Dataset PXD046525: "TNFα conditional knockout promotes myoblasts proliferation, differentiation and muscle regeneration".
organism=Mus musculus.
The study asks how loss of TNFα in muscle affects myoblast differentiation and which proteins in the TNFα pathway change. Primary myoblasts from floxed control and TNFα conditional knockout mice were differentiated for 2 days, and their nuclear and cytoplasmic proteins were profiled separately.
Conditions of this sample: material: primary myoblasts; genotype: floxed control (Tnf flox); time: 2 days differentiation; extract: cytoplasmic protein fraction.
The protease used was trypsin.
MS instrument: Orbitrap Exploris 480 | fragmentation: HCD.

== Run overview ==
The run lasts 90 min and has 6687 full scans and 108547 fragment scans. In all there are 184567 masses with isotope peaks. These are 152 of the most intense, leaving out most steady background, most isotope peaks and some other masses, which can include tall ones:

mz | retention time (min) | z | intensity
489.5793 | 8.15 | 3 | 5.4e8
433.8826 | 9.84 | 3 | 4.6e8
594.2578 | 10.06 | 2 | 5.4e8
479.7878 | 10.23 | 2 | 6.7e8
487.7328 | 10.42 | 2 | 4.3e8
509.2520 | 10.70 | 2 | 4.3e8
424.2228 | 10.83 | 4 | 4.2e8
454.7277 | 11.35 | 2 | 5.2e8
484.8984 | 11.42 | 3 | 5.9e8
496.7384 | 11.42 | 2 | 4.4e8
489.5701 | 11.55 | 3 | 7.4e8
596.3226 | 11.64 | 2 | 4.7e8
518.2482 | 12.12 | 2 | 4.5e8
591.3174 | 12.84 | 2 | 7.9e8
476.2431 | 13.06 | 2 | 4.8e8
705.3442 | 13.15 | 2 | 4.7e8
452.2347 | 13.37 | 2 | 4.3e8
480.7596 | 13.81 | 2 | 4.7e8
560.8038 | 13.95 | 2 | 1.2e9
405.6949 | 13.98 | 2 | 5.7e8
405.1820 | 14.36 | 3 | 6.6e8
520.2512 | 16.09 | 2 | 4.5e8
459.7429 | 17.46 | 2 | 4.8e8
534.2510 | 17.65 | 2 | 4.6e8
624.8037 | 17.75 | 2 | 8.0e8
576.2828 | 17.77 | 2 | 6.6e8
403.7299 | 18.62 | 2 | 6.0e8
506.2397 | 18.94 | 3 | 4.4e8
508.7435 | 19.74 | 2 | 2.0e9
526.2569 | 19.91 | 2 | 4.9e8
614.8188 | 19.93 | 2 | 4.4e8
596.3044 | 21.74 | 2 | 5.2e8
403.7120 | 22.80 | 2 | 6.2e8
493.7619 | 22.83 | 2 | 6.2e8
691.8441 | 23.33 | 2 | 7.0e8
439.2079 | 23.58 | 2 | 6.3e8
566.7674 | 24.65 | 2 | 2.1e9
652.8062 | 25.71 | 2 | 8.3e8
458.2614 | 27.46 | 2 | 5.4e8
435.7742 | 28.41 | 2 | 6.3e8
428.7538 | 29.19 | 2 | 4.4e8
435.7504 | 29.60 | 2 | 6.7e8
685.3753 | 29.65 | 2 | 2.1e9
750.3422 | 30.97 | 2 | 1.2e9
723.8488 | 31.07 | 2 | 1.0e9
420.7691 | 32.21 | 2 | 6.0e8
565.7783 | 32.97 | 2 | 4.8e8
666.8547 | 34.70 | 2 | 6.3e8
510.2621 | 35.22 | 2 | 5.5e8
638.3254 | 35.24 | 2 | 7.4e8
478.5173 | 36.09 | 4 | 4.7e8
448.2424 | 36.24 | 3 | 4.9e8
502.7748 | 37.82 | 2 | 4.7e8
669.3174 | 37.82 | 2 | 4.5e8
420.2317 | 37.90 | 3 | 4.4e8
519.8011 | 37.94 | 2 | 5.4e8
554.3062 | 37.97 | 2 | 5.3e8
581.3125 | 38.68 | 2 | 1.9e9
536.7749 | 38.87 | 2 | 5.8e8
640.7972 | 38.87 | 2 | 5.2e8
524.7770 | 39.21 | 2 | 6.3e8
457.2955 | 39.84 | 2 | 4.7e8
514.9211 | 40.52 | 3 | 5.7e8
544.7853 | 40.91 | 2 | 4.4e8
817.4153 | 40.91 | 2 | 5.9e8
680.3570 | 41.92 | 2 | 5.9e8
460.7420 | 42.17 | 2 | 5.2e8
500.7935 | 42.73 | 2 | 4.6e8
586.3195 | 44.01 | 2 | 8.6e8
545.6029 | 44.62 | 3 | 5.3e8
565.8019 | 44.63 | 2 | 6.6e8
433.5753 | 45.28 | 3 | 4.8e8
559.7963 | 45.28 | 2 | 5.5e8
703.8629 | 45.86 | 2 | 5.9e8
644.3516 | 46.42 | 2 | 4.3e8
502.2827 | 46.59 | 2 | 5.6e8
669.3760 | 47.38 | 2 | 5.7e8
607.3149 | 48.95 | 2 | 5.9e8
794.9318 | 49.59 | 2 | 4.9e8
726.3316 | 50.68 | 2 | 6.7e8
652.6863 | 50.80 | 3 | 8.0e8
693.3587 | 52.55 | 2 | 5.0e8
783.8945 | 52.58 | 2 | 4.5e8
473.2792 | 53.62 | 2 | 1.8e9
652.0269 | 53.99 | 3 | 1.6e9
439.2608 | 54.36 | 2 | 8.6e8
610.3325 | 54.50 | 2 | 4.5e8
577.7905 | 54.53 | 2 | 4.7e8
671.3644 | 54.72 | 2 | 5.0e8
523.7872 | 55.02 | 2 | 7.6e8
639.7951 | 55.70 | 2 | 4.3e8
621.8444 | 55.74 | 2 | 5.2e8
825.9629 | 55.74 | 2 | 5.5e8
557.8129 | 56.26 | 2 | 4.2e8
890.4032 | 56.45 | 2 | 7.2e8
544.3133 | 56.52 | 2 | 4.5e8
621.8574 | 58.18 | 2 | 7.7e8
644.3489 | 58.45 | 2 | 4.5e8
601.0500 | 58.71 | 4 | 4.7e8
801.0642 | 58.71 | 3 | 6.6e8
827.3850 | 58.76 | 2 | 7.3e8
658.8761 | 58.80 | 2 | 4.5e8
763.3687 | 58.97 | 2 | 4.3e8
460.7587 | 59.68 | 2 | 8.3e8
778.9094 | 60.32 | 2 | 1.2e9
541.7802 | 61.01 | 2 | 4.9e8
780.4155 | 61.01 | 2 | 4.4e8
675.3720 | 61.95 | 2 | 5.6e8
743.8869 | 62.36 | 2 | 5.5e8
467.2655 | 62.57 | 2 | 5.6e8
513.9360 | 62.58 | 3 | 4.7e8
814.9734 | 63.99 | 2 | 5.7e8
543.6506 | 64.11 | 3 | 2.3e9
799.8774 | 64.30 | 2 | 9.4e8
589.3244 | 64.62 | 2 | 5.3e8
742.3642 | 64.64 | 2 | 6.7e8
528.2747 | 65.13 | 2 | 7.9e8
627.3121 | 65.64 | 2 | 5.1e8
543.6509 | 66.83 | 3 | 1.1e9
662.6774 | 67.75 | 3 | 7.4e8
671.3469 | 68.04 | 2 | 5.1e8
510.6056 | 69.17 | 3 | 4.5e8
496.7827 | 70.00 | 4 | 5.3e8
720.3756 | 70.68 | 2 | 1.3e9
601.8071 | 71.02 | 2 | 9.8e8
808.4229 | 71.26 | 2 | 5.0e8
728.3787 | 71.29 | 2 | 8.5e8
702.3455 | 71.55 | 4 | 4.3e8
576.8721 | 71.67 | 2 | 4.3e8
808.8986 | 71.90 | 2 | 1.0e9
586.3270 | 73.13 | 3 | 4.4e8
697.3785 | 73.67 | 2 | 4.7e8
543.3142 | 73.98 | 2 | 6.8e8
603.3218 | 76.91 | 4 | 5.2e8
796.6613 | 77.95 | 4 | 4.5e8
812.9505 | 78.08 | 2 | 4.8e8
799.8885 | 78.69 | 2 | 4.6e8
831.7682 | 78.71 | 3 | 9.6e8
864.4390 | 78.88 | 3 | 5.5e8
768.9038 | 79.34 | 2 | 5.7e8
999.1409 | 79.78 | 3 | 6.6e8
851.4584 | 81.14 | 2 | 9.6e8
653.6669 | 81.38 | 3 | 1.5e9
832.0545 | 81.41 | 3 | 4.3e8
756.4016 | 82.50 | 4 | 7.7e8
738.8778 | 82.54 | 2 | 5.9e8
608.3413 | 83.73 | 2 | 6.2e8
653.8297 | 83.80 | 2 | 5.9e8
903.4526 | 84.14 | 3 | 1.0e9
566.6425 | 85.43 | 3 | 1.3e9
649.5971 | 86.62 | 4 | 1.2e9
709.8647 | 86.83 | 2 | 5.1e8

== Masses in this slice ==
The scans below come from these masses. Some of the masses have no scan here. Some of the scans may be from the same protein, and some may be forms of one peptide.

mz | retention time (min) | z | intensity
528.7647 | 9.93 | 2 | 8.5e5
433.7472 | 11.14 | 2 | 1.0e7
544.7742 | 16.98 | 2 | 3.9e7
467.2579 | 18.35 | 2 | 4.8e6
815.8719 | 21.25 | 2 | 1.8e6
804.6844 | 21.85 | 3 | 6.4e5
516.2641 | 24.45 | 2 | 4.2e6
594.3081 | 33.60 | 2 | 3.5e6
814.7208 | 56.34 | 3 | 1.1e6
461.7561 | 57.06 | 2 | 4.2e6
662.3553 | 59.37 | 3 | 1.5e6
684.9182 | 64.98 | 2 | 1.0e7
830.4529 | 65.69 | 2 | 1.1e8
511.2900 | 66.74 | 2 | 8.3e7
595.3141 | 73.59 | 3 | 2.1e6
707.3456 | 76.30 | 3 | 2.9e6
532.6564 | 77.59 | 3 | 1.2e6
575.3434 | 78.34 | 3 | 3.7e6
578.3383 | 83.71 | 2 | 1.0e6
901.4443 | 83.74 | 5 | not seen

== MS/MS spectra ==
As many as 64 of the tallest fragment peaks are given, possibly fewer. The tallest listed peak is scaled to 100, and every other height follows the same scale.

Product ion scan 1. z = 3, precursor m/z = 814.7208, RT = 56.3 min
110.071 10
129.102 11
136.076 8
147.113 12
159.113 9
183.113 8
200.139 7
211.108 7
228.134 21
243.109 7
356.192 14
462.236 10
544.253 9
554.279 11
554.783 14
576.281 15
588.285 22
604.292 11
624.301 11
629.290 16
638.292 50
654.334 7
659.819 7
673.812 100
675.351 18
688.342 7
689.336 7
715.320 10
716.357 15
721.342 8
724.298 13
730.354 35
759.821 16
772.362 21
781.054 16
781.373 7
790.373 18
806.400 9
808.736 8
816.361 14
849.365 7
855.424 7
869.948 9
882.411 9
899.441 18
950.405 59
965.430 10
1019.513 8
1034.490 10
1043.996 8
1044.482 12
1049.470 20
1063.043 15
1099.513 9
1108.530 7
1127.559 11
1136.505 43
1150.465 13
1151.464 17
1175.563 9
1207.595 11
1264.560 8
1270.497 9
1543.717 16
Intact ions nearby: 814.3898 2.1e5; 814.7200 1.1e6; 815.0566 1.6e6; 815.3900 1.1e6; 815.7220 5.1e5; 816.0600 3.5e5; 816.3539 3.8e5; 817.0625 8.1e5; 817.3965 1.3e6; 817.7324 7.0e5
Suggested sequence: LNQASFHTPPNVSVC[Carbamidomethyl]DVNWEK (very strong, 99%)
Peak identities:
* 110.071 = immonium H
* 129.102 = y1-H2O+
* 147.113 = y1+
* 200.139 = a2+
* 211.108 = b2-NH3+
* 228.134 = b2+
* 356.192 = b3+
* 462.236 = y3+
* 576.281 = y4+
* 604.292 = b11++
* 675.351 = y5+
* 688.342 = b13-H2O++
* 715.320 = y12-NH3++
* 772.362 = y13++
* 781.373 = b7-NH3+
* 790.373 = y6+
* 882.411 = b8-NH3+
* 899.441 = b8+
* 950.405 = y7+
* 1043.996 = y18++
* 1049.470 = y8+
* 1099.513 = y19-NH3++
* 1136.505 = y9+
* 1207.595 = b11+
* 1543.717 = y13+

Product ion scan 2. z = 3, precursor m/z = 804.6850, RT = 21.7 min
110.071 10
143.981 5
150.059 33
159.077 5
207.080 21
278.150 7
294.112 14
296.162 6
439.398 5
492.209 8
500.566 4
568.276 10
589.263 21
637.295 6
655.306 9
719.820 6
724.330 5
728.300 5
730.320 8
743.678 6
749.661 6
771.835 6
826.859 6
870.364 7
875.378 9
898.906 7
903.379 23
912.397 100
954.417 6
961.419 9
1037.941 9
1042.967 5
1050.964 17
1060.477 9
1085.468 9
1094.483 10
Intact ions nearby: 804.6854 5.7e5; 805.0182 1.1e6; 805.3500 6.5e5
Suggested sequence: ETSLHSPSN[Deamidated]TSASHSQGGGPPTSGM (strong, 90%)
Peak identities:
* 110.071 = immonium H
* 150.059 = y1+
* 159.077 = internal SA
* 207.080 = y2+
* 278.150 = internal PPT-H2O
* 294.112 = y3+
* 296.162 = internal PPT
* 492.209 = y5+
* 568.276 = b5+
* 589.263 = y6+
* 637.295 = b6-H2O+
* 655.306 = b6+
* 826.859 = b16++
* 875.378 = b18-NH3++
* 903.379 = b19-H2O++
* 912.397 = b19++
* 954.417 = b9+
* 1050.964 = b22-H2O++
* 1094.483 = y12-H2O+

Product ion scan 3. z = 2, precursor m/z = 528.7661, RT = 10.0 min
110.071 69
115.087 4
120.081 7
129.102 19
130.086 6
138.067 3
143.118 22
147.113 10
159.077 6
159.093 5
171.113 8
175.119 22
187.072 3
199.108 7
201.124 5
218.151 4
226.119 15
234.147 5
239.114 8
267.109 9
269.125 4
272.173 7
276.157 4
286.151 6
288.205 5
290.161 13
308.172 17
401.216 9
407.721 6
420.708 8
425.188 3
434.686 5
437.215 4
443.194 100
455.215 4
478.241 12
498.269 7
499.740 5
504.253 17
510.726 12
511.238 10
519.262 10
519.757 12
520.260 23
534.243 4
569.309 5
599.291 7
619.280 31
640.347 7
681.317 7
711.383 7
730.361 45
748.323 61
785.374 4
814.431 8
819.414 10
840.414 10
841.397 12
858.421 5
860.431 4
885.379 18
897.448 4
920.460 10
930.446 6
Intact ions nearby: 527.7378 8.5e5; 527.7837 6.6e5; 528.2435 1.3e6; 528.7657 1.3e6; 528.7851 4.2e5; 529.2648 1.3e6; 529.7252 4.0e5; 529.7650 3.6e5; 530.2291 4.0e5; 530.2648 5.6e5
Suggested sequence: TPQPVEEEK (very strong, 99%)
Peak identities:
* 129.102 = y1-H2O+
* 130.086 = y1-NH3+
* 147.113 = y1+
* 171.113 = a2+
* 199.108 = b2+
* 276.157 = y2+
* 420.708 = y7-H2O++
* 455.215 = internal PVEE
* 478.241 = y8++
* 519.757 = precursor-H2O++
* 534.243 = y4+
* 730.361 = y6+
* 840.414 = y7-H2O+
* 841.397 = y7-NH3+
* 858.421 = y7+
Likely interfering peptide: SAGEAAAPEPR, charge 2, m/z 528.26; its peaks: b2+ 159.077, y1+ 175.119, y2+ 272.173, y3+ 401.216, y4+ 498.269, y5+ 569.309, y7+ 711.383, y9+ 897.448

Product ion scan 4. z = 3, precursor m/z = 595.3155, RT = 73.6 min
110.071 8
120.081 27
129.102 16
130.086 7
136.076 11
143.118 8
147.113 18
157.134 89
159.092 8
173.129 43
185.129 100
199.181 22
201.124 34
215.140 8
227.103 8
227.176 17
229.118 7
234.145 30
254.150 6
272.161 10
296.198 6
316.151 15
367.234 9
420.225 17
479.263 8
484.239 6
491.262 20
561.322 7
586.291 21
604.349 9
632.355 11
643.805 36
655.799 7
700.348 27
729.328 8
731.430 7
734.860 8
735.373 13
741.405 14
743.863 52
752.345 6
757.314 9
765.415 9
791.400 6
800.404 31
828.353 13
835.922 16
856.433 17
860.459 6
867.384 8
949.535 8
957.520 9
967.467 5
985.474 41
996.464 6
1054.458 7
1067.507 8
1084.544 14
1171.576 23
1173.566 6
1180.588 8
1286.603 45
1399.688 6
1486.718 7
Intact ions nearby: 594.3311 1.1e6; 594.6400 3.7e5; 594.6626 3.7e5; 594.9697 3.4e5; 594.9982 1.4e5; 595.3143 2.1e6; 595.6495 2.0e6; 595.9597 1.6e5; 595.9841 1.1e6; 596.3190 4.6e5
Suggested sequence: IALSIDSVEDHLAWSK (very strong, 99%)
Peak identities:
* 110.071 = immonium H
* 129.102 = y1-H2O+
* 130.086 = y1-NH3+
* 147.113 = y1+
* 157.134 = a2+
* 159.092 = immonium W
* 173.129 = internal LS-CO
* 185.129 = b2+
* 201.124 = internal LS
* 229.118 = internal ID
* 234.145 = y2+
* 254.150 = internal ALS-H2O
* 272.161 = internal ALS
* 316.151 = internal SID
* 367.234 = b4-H2O+
* 420.225 = y3+
* 484.239 = y8-H2O++
* 491.262 = y4+
* 586.291 = y10++
* 604.349 = y5+
* 643.805 = y11++
* 700.348 = y12++
* 734.860 = y13-H2O++
* 741.405 = y6+
* 743.863 = y13++
* 791.400 = y14-H2O++
* 800.404 = y14++
* 835.922 = y15++
* 856.433 = y7+
* 967.467 = y8-H2O+
* 985.474 = y8+
* 1067.507 = y9-NH3+
* 1084.544 = y9+
* 1171.576 = y10+
* 1180.588 = b11+
* 1286.603 = y11+
* 1399.688 = y12+
* 1486.718 = y13+

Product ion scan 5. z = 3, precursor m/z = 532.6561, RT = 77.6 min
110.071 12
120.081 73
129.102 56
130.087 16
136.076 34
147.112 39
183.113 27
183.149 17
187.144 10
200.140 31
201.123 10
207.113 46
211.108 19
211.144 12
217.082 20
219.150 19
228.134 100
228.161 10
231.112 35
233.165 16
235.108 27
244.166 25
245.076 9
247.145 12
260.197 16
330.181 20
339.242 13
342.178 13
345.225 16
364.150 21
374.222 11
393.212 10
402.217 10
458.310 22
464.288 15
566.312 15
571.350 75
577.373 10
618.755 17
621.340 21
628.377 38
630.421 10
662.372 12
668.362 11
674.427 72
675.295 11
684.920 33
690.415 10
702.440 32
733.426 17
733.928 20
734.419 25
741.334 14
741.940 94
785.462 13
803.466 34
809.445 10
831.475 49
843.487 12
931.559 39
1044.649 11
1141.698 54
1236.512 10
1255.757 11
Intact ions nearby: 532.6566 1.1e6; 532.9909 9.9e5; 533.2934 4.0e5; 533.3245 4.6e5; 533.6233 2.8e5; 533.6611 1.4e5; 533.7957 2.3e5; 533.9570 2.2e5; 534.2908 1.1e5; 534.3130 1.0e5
Suggested sequence: INLNPLKEPLGFIK (very strong, 99%)
Peak identities:
* 120.081 = immonium F
* 129.102 = y1-H2O+
* 130.087 = y1-NH3+
* 147.112 = y1+
* 183.149 = internal PL-CO
* 200.140 = a2+
* 211.108 = b2-NH3+
* 211.144 = internal PL
* 228.134 = b2+
* 260.197 = y2+
* 339.242 = internal PLK
* 342.178 = internal NLN
* 464.288 = y4+
* 571.350 = y10++
* 577.373 = y5+
* 628.377 = y11++
* 674.427 = y6+
* 684.920 = y12++
* 733.426 = y13-NH3++
* 733.928 = y13-NH3++ M+1
* 741.940 = y13++
* 785.462 = y7-H2O+
* 803.466 = y7+
* 931.559 = y8+
* 1044.649 = y9+
* 1141.698 = y10+
* 1255.757 = y11+

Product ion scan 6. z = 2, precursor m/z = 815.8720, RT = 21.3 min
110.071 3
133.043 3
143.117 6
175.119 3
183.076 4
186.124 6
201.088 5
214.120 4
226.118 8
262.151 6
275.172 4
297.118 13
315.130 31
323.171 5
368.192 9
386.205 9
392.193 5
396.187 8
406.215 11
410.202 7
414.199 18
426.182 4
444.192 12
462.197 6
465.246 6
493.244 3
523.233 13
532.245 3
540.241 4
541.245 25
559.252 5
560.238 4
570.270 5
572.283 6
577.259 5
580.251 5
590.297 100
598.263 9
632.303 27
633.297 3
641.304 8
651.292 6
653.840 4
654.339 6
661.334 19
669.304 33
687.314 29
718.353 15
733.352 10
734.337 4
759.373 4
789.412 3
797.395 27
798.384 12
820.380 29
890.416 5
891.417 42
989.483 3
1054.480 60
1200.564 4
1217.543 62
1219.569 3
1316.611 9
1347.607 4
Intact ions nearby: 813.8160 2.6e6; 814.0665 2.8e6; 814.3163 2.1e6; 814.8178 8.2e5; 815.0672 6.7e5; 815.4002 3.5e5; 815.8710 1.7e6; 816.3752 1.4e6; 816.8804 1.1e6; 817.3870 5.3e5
Suggested sequence: EANVYYASTPSGESR (very strong, 99%)
Peak identities:
* 175.119 = y1+
* 183.076 = b2-H2O+
* 186.124 = internal NV-CO
* 201.088 = b2+
* 214.120 = internal NV
* 262.151 = y2+
* 297.118 = b3-H2O+
* 315.130 = b3+
* 386.205 = a4+
* 396.187 = b4-H2O+
* 414.199 = b4+
* 559.252 = b5-H2O+
* 560.238 = b5-NH3+
* 577.259 = b5+
* 632.303 = y6+
* 733.352 = y7+
* 820.380 = y8+
* 891.417 = y9+
* 1054.480 = y10+
* 1217.543 = y11+
* 1316.611 = y12+

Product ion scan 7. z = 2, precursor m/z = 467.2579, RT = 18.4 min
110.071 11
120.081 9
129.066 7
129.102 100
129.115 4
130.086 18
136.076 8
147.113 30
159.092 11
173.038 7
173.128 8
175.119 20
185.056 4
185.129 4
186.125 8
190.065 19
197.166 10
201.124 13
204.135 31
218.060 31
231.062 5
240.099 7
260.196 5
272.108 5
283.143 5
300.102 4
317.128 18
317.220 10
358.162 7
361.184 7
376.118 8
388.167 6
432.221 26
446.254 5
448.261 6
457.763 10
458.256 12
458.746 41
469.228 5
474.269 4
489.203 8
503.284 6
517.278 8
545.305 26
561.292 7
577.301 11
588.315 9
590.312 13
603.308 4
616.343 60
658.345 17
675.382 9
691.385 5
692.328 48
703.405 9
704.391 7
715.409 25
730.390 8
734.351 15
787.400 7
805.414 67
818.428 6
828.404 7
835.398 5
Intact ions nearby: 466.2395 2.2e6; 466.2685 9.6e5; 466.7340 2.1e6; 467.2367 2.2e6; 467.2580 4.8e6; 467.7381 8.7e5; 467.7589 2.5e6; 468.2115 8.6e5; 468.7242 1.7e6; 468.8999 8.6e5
Suggested sequence: KLDEMLGK (very strong, 99%)
Peak identities:
* 129.102 = y1-H2O+
* 130.086 = y1-NH3+
* 147.113 = y1+
* 186.125 = y2-H2O+
* 204.135 = y2+
* 317.220 = y3+
* 358.162 = internal LDE
* 376.118 = internal DEM
* 448.261 = y4+
* 458.256 = precursor-H2O++
* 458.746 = precursor-NH3++
* 469.228 = b4-NH3+
* 489.203 = internal LDEM
* 577.301 = y5+
* 692.328 = y6+
* 730.390 = b6+
* 787.400 = b7+
* 805.414 = y7+

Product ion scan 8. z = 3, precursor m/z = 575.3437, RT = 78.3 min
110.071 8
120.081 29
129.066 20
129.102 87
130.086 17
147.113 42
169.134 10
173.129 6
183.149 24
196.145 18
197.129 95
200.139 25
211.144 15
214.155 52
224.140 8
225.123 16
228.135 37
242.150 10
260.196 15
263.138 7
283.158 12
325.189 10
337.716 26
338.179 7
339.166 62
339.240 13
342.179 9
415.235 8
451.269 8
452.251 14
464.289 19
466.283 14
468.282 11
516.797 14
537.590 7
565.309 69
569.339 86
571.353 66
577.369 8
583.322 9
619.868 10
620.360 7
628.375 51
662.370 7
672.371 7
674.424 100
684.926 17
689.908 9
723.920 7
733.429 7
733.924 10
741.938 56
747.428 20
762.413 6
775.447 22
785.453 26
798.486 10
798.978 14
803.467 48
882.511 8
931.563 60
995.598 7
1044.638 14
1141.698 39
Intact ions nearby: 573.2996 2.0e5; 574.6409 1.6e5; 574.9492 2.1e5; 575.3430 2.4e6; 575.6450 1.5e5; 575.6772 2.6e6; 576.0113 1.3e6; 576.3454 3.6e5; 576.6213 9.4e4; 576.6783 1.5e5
Against scan 5, the neutral mass is about 128.06 Da heavier. Recurring here: that scan's y6+, y7+, y8+, y9+, y10+, y10++, y11++ and y13++.
Suggested sequence: QINLNPLKEPLGFIK (very strong, 99%)
Peak identities:
* 120.081 = immonium F
* 129.102 = y1-H2O+
* 130.086 = y1-NH3+
* 147.113 = y1+
* 183.149 = internal PL-CO
* 200.139 = internal IN-CO
* 211.144 = internal PL
* 214.155 = a2+
* 224.140 = b2-H2O+
* 225.123 = b2-NH3+
* 228.135 = internal IN
* 242.150 = b2+
* 260.196 = y2+
* 325.189 = internal LNP
* 337.716 = y6++
* 338.179 = b3-H2O+
* 339.166 = b3-NH3+
* 339.240 = internal PLK
* 342.179 = internal NLN
* 415.235 = internal PLGF
* 451.269 = b4-H2O+
* 452.251 = b4-NH3+
* 464.289 = y4+
* 466.283 = y8++
* 468.282 = internal PLKE
* 516.797 = b9-H2O++
* 565.309 = b5-H2O+
* 569.339 = precursor-H2O+++
* 571.353 = y10++
* 577.369 = y5+
* 583.322 = b5+
* 619.868 = y11-NH3++
* 628.375 = y11++
* 674.424 = y6+
* 733.429 = y13-NH3++
* 733.924 = y13-NH3++ M+1
* 741.938 = y13++
* 775.447 = b7-H2O+
* 785.453 = y7-H2O+
* 798.486 = y14++
* 803.467 = y7+
* 931.563 = y8+
* 1044.638 = y9+
* 1141.698 = y10+

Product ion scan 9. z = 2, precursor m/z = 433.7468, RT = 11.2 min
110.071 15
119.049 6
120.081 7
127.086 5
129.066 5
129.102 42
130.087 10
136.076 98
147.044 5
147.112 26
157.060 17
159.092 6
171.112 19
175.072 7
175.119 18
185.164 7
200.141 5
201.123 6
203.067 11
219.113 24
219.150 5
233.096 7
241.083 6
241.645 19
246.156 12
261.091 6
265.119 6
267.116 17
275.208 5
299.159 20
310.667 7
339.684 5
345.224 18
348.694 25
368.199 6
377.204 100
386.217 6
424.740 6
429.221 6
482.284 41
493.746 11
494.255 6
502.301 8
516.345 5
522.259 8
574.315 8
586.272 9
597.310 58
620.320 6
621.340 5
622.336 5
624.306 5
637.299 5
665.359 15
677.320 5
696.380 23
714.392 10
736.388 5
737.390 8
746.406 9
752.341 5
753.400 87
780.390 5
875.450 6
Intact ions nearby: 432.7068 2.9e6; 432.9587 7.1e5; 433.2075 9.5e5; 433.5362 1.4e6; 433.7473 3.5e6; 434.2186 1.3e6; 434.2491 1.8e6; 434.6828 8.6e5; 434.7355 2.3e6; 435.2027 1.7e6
Suggested sequence: IGVDHVAR (very strong, 99%)
Peak identities:
* 110.071 = immonium H
* 171.112 = b2+
* 175.119 = y1+
* 241.645 = y4++
* 246.156 = y2+
* 299.159 = y5++
* 339.684 = y6-H2O++
* 345.224 = y3+
* 348.694 = y6++
* 368.199 = y7-H2O++
* 377.204 = y7++
* 424.740 = precursor-H2O++
* 482.284 = y4+
* 597.310 = y5+
* 621.340 = b6+
* 696.380 = y6+
* 753.400 = y7+

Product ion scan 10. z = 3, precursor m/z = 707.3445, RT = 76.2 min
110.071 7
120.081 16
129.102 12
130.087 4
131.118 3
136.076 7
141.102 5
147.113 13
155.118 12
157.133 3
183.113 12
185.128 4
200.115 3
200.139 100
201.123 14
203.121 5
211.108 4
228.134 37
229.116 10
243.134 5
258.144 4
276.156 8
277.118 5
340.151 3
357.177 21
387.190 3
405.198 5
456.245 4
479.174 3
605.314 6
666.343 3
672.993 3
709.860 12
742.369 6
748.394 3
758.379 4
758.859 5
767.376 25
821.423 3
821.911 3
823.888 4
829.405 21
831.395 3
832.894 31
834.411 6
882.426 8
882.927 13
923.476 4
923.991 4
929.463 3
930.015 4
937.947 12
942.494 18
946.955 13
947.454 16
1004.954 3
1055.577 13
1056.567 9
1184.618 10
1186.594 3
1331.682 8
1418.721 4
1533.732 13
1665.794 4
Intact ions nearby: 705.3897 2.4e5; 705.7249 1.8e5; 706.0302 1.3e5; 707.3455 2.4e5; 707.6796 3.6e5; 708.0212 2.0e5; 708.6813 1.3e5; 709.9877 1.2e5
Suggested sequence: NIEVMN[Deamidated]SFELLSHTVEEK (very strong, 99%)
Peak identities:
* 110.071 = immonium H
* 120.081 = immonium F
* 129.102 = y1-H2O+
* 130.087 = y1-NH3+
* 147.113 = y1+
* 183.113 = internal LS-H2O
* 200.139 = a2+
* 201.123 = internal LS
* 211.108 = b2-NH3+
* 228.134 = b2+
* 229.116 = internal EV
* 243.134 = internal IE
* 258.144 = y2-H2O+
* 276.156 = y2+
* 277.118 = internal FE
* 340.151 = b3-NH3+
* 357.177 = b3+
* 387.190 = y3-H2O+
* 405.198 = y3+
* 456.245 = b4+
* 479.174 = internal N[Deamidated]SFE
* 605.314 = y5+
* 666.343 = y11++
* 709.860 = y12++
* 742.369 = y6+
* 758.379 = y13-H2O++
* 758.859 = y13-NH3++
* 767.376 = y13++
* 823.888 = y14-H2O++
* 829.405 = y7+
* 832.894 = y14++
* 882.426 = y15++
* 882.927 = y15++ M+1
* 937.947 = y16-H2O++
* 942.494 = y8+
* 946.955 = y16++
* 947.454 = y16++ M+1
* 1055.577 = y9+
* 1184.618 = y10+
* 1331.682 = y11+
* 1418.721 = y12+
* 1533.732 = y13+

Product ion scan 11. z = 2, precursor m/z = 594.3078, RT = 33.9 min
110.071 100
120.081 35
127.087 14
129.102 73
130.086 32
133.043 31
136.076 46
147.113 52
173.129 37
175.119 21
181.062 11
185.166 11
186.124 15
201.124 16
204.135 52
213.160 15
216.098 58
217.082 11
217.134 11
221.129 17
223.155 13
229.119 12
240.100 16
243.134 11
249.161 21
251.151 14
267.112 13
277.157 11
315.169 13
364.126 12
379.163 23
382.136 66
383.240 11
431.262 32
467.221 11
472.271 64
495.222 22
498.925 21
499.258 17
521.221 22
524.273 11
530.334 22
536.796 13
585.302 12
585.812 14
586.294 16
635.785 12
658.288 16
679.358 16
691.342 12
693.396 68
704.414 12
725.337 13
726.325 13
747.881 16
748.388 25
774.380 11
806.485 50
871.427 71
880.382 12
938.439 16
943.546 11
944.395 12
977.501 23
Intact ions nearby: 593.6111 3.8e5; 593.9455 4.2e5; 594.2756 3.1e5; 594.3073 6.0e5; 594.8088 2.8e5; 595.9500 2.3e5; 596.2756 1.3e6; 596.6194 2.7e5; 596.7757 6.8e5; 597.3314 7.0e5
Suggested sequence: DEHLYVGGLGK (very strong, 99%)
Peak identities:
* 110.071 = immonium H
* 129.102 = y1-H2O+
* 130.086 = y1-NH3+
* 136.076 = immonium Y
* 147.113 = y1+
* 186.124 = y2-H2O+
* 204.135 = y2+
* 217.082 = a2+
* 223.155 = internal HL-CO
* 249.161 = internal LY-CO
* 251.151 = internal HL
* 267.112 = internal EH
* 277.157 = internal LY
* 364.126 = b3-H2O+
* 382.136 = b3+
* 431.262 = y5+
* 472.271 = y9++
* 495.222 = b4+
* 530.334 = y6+
* 536.796 = y10++
* 585.302 = precursor-H2O++
* 658.288 = b5+
* 693.396 = y7+
* 806.485 = y8+
* 943.546 = y9+

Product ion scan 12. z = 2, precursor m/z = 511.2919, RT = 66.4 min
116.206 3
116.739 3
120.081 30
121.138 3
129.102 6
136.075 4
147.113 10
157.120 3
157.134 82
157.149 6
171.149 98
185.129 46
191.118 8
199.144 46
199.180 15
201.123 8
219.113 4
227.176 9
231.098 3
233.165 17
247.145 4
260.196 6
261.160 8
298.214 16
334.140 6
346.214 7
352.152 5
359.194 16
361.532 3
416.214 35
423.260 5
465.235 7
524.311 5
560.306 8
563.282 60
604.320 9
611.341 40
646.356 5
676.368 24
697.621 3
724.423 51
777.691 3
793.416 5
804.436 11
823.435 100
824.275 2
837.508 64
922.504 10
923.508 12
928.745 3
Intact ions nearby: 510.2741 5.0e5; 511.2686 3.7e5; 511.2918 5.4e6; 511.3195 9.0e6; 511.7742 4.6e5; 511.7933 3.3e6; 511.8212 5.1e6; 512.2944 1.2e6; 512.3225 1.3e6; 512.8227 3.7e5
Suggested sequence: VVFIFGPDK (very strong, 99%)
Peak identities:
* 120.081 = immonium F
* 129.102 = y1-H2O+
* 147.113 = y1+
* 171.149 = a2+
* 199.144 = b2+
* 233.165 = internal FI-CO
* 247.145 = internal VF
* 261.160 = internal FI
* 346.214 = b3+
* 359.194 = y3+
* 416.214 = y4+
* 563.282 = y5+
* 676.368 = y6+
* 823.435 = y7+
* 922.504 = y8+
* 923.508 = y8+ M+1
Likely interfering peptide: ALLLSTYIK, charge 2, m/z 511.32; its peaks: b2+ 185.129, y2+ 260.196, b3+ 298.214, y3+ 423.260, y4+ 524.311, y5+ 611.341, y6+ 724.423, y7+ 837.508

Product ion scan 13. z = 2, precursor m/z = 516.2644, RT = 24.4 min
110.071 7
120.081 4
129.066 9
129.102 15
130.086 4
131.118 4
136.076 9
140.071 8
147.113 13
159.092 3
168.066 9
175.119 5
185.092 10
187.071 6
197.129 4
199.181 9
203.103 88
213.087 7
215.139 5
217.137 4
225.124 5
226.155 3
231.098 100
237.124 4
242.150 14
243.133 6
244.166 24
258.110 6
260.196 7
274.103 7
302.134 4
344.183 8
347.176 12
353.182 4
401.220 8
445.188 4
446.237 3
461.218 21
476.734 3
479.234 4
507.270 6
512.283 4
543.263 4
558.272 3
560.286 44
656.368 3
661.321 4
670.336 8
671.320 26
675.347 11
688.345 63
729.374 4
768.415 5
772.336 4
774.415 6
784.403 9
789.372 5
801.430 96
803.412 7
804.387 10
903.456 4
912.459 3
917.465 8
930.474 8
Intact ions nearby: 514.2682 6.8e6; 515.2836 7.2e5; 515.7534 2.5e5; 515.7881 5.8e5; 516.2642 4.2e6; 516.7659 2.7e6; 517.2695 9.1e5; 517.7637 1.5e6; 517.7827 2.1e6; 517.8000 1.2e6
Suggested sequence: TEIQVNCPK (very strong, 99%)
Peak identities:
* 129.102 = y1-H2O+
* 130.086 = y1-NH3+
* 147.113 = y1+
* 203.103 = a2+
* 213.087 = b2-H2O+
* 215.139 = internal EI-CO
* 225.124 = internal EI-H2O
* 226.155 = y2-H2O+
* 231.098 = b2+
* 242.150 = internal IQ
* 243.133 = internal EI
* 244.166 = y2+
* 344.183 = b3+
* 347.176 = y3+
* 401.220 = y7++
* 445.188 = internal QVNC
* 461.218 = y4+
* 543.263 = y5-NH3+
* 560.286 = y5+
* 671.320 = y6-NH3+
* 688.345 = y6+
* 784.403 = y7-NH3+
* 801.430 = y7+
* 912.459 = y8-H2O+
* 930.474 = y8+

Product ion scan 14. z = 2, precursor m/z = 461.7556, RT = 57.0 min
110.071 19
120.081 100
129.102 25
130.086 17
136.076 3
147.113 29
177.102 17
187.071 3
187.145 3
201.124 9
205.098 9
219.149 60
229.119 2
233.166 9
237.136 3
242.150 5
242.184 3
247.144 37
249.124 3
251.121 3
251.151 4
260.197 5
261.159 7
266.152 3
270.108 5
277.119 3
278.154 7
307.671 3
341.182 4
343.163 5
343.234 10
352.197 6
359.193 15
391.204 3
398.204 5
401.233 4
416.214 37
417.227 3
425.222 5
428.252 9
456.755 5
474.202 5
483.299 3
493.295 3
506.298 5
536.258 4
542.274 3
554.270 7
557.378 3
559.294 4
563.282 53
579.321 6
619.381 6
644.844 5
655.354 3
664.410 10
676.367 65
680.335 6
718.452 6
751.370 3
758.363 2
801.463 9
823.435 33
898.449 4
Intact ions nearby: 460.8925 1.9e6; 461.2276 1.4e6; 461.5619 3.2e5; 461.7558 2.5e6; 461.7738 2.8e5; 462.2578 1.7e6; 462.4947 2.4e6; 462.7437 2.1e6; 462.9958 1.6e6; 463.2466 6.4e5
Against scan 12, this peptide measures about 99.07 Da lighter. Shared peaks include that scan's y1+, y3+, y4+, y5+, y6+ and y7+. Moved by the same mass: scan 12's b3+ to 247.144 (b2+ here).
Suggested sequence: VFIFGPDK (very strong, 99%)
Peak identities:
* 120.081 = immonium F
* 129.102 = y1-H2O+
* 130.086 = y1-NH3+
* 147.113 = y1+
* 177.102 = internal FG-CO
* 205.098 = internal FG
* 219.149 = a2+
* 233.166 = internal FI-CO
* 247.144 = b2+
* 261.159 = internal FI
* 270.108 = internal GPD
* 341.182 = y3-H2O+
* 359.193 = y3+
* 398.204 = y4-H2O+
* 416.214 = y4+
* 563.282 = y5+
* 676.367 = y6+
* 823.435 = y7+

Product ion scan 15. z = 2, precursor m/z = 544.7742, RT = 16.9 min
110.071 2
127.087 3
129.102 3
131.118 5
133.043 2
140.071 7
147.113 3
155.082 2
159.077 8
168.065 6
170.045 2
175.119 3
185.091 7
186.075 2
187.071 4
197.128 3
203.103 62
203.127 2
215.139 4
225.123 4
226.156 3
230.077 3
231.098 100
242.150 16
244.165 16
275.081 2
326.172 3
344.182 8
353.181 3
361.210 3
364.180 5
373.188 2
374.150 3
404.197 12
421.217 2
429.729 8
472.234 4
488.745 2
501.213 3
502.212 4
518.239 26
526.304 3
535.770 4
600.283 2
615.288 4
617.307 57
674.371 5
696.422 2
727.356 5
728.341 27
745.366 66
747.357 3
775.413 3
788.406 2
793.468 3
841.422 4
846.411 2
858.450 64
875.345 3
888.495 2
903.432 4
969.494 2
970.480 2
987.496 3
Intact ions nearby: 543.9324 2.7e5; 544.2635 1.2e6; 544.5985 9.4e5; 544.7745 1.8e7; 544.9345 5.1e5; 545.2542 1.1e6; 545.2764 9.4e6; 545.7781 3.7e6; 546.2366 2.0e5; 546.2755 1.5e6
Against scan 13, the neutral mass is about 57.02 Da heavier. Recurring here: that scan's b2+, b3+, y1+ and y2+. Shifted by that mass: that scan's y3+ to 404.197, y4+ to 518.239, y5+ to 617.307, y6+ to 745.366, y7+ to 858.450.
Suggested sequence: TEIQVNC[Carbamidomethyl]PK (very strong, 99%)
Peak identities:
* 129.102 = y1-H2O+
* 133.043 = immonium C(cam)
* 147.113 = y1+
* 203.103 = a2+
* 226.156 = y2-H2O+
* 231.098 = b2+
* 242.150 = internal IQ
* 244.165 = y2+
* 275.081 = internal NC[Carbamidomethyl]
* 326.172 = b3-H2O+
* 344.182 = b3+
* 373.188 = y6++
* 374.150 = internal VNC[Carbamidomethyl]
* 404.197 = y3+
* 421.217 = y7-NH3++
* 429.729 = y7++
* 501.213 = y4-NH3+
* 518.239 = y4+
* 535.770 = precursor-H2O++
* 600.283 = y5-NH3+
* 617.307 = y5+
* 728.341 = y6-NH3+
* 745.366 = y6+
* 841.422 = y7-NH3+
* 858.450 = y7+
* 987.496 = y8+

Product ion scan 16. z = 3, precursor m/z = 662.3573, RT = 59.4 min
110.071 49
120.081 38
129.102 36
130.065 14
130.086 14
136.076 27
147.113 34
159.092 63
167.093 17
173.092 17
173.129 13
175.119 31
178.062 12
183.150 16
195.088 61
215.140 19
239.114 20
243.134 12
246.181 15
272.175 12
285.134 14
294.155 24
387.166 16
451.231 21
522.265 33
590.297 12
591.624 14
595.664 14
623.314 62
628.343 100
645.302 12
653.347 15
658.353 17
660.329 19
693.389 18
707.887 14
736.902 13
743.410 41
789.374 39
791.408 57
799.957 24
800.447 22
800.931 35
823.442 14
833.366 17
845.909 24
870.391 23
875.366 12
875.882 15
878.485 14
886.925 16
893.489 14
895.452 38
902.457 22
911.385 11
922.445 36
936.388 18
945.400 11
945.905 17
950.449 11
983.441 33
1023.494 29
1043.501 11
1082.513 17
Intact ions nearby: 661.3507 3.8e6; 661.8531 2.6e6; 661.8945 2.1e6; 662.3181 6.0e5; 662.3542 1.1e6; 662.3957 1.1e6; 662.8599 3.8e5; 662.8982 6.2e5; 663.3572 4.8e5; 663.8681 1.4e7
Suggested sequence: AEWLAVKDEHLYVGGLGK (strong, 90%)
Peak identities:
* 110.071 = immonium H
* 129.102 = y1-H2O+
* 130.086 = y1-NH3+
* 136.076 = immonium Y
* 147.113 = y1+
* 159.092 = immonium W
* 173.092 = a2+
* 387.166 = b3+
* 590.297 = b10++
* 595.664 = y16+++
* 658.353 = y12++
* 693.389 = y7+
* 707.887 = y13++
* 743.410 = y14++
* 799.957 = y15++
* 895.452 = b8-H2O+

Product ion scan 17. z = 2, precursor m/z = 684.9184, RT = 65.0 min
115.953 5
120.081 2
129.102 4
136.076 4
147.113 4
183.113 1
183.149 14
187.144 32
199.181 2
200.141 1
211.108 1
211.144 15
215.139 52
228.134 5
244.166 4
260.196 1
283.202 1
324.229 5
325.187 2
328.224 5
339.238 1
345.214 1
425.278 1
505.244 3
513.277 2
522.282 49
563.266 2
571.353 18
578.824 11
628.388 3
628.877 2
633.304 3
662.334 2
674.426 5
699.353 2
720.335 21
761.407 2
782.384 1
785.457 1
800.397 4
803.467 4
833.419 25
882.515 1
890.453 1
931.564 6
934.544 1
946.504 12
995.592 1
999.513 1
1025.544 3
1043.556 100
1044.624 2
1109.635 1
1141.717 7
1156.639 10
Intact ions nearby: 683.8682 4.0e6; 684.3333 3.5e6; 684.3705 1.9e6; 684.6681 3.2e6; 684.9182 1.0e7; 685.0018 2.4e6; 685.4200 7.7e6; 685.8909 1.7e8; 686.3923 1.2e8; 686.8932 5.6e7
Compared with scan 5, this peptide measures about 227.12 Da lighter. Shared peaks include scan 5's b2+, y1+, y2+, y6+, y7+, y8+ and y10++.
Suggested sequence: LNPLKEPLGFIK (strong, 90%)
Peak identities:
* 120.081 = immonium F
* 129.102 = y1-H2O+
* 147.113 = y1+
* 200.141 = a2+
* 211.108 = b2-NH3+
* 228.134 = b2+
* 260.196 = y2+
* 325.187 = b3+
* 571.353 = y10++
* 674.426 = y6+
* 785.457 = y7-H2O+
* 803.467 = y7+
* 931.564 = y8+
* 1109.635 = b10+

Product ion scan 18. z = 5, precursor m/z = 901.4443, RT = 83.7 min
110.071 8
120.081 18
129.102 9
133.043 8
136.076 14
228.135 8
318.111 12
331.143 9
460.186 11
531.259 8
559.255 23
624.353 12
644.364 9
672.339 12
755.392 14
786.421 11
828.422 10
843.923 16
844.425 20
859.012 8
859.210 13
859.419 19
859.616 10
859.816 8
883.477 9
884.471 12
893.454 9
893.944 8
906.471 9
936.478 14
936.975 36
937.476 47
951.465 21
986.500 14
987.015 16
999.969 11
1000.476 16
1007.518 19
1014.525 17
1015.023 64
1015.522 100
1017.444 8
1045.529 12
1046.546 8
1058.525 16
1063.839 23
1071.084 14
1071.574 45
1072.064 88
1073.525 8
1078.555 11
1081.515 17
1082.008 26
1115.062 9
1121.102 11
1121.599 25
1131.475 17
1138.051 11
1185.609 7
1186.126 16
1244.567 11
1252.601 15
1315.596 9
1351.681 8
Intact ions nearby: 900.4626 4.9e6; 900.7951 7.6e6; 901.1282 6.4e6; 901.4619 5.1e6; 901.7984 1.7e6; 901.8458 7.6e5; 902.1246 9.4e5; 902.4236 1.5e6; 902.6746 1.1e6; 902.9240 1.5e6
Suggested sequence: LVHADLSEFNMLYHGGDVYIIDVSQSVEHDHPHALEFLR (weak, 60%)
Peak identities:
* 110.071 = immonium H
* 120.081 = immonium F
* 136.076 = immonium Y
* 843.923 = y14++
* 844.425 = y14++ M+1
* 859.012 = y37^5
* 859.210 = y37^5 M+1
* 951.465 = y16++
* 999.969 = b18++
* 1000.476 = b18++ M+1
* 1058.525 = y18++
* 1081.515 = b19++
* 1082.008 = b19++ M+1
* 1115.062 = y19++
* 1138.051 = b20++
* 1252.601 = b33+++
* 1351.681 = y23-NH3++
Likely interfering peptide: LGC[Carbamidomethyl]EVLGVSVDSQFTHLAWINTPR, charge 3, m/z 900.46; its peaks: b3+ 331.143, b4+ 460.186, b5+ 559.255, b6+ 672.339

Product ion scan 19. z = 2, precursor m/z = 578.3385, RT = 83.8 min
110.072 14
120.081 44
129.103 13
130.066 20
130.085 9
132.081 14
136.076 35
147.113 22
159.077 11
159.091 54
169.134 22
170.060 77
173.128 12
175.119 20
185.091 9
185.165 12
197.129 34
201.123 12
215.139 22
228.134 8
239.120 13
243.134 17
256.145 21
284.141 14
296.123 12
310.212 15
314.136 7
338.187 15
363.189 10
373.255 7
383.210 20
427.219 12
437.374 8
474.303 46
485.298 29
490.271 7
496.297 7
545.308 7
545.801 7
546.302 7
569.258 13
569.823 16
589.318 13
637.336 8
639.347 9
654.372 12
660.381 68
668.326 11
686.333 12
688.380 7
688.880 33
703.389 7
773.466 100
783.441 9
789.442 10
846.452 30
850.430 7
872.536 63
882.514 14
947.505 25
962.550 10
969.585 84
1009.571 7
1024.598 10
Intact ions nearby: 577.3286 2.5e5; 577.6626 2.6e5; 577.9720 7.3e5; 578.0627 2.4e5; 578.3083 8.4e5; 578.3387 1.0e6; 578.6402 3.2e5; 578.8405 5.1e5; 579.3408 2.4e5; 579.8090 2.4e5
Suggested sequence: WPVLWTVVR (very strong, 99%)
Peak identities:
* 159.091 = immonium W
* 169.134 = internal PV-CO
* 173.128 = internal TV-CO
* 175.119 = y1+
* 197.129 = internal PV
* 201.123 = internal TV
* 256.145 = a2+
* 284.141 = b2+
* 310.212 = internal PVL
* 373.255 = y3+
* 383.210 = b3+
* 474.303 = y4+
* 485.298 = y8++
* 496.297 = b4+
* 569.823 = precursor-NH3++
* 660.381 = y5+
* 773.466 = y6+
* 872.536 = y7+
* 969.585 = y8+
Likely interfering peptide: ENIETVVTGSLDDLVK, charge 3, m/z 577.97; its peaks: y1+ 147.113, y5+ 589.318, b6+ 686.333, y7+ 789.442, y8+ 846.452, y9+ 947.505

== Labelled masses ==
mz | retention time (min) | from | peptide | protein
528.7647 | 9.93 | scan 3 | TPQPVEEEK | Smim12
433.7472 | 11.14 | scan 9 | IGVDHVAR | Cops6
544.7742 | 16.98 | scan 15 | TEIQVNC[Carbamidomethyl]PK | Sypl1
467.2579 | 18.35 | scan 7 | KLDEMLGK | Smim12
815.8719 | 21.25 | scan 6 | EANVYYASTPSGESR | Riok1
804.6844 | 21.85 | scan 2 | ETSLHSPSN[Deamidated]TSASHSQGGGPPTSGM | Sypl1
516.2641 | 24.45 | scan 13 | TEIQVNCPK | Sypl1
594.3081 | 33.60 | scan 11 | DEHLYVGGLGK | Cant1
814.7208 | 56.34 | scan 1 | LNQASFHTPPNVSVC[Carbamidomethyl]DVNWEK | Sypl1
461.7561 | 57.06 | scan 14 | VFIFGPDK | Prdx6
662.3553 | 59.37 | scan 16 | AEWLAVKDEHLYVGGLGK | Cant1
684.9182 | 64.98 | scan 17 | LNPLKEPLGFIK | Sypl1
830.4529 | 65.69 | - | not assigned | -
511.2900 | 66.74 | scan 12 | VVFIFGPDK | Prdx6
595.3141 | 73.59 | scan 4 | IALSIDSVEDHLAWSK | Prdx6
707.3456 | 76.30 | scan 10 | NIEVMN[Deamidated]SFELLSHTVEEK | Cops6
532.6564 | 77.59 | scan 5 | INLNPLKEPLGFIK | Sypl1
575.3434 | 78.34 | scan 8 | QINLNPLKEPLGFIK | Sypl1
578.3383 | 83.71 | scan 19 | WPVLWTVVR | Smim12
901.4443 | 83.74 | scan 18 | LVHADLSEFNMLYHGGDVYIIDVSQSVEHDHPHALEFLR (uncertain) | Riok1, if the peptide is right

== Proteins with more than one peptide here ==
- Scans 1, 2, 5, 8, 13, 15 and 17: 6 peptides of Synaptophysin-like protein 1 (Sypl1, O09117). These scans cover residues 23-37, 58-66, 85-105 and 237-261 of its 261 residues.
- Scans 3, 7 and 19: 3 peptides of Small integral membrane protein 12 (Smim12, Q78RX3). These scans cover residues 2-10, 39-47 and 57-64 of its 92 residues.
- Scans 4, 12 and 14: 3 peptides of Peroxiredoxin-6 (Prdx6, O08709). These scans cover residues 69-84 and 133-141 of its 224 residues.
- Scans 9 and 10: 2 peptides of COP9 signalosome complex subunit 6 (Cops6, O88545). These scans cover residues 77-94 and 195-202 of its 324 residues.
- Scans 11 and 16: 2 peptides of Soluble calcium-activated nucleotidase 1 (Cant1, Q8VCF1). These scans cover residues 216-233 of its 403 residues.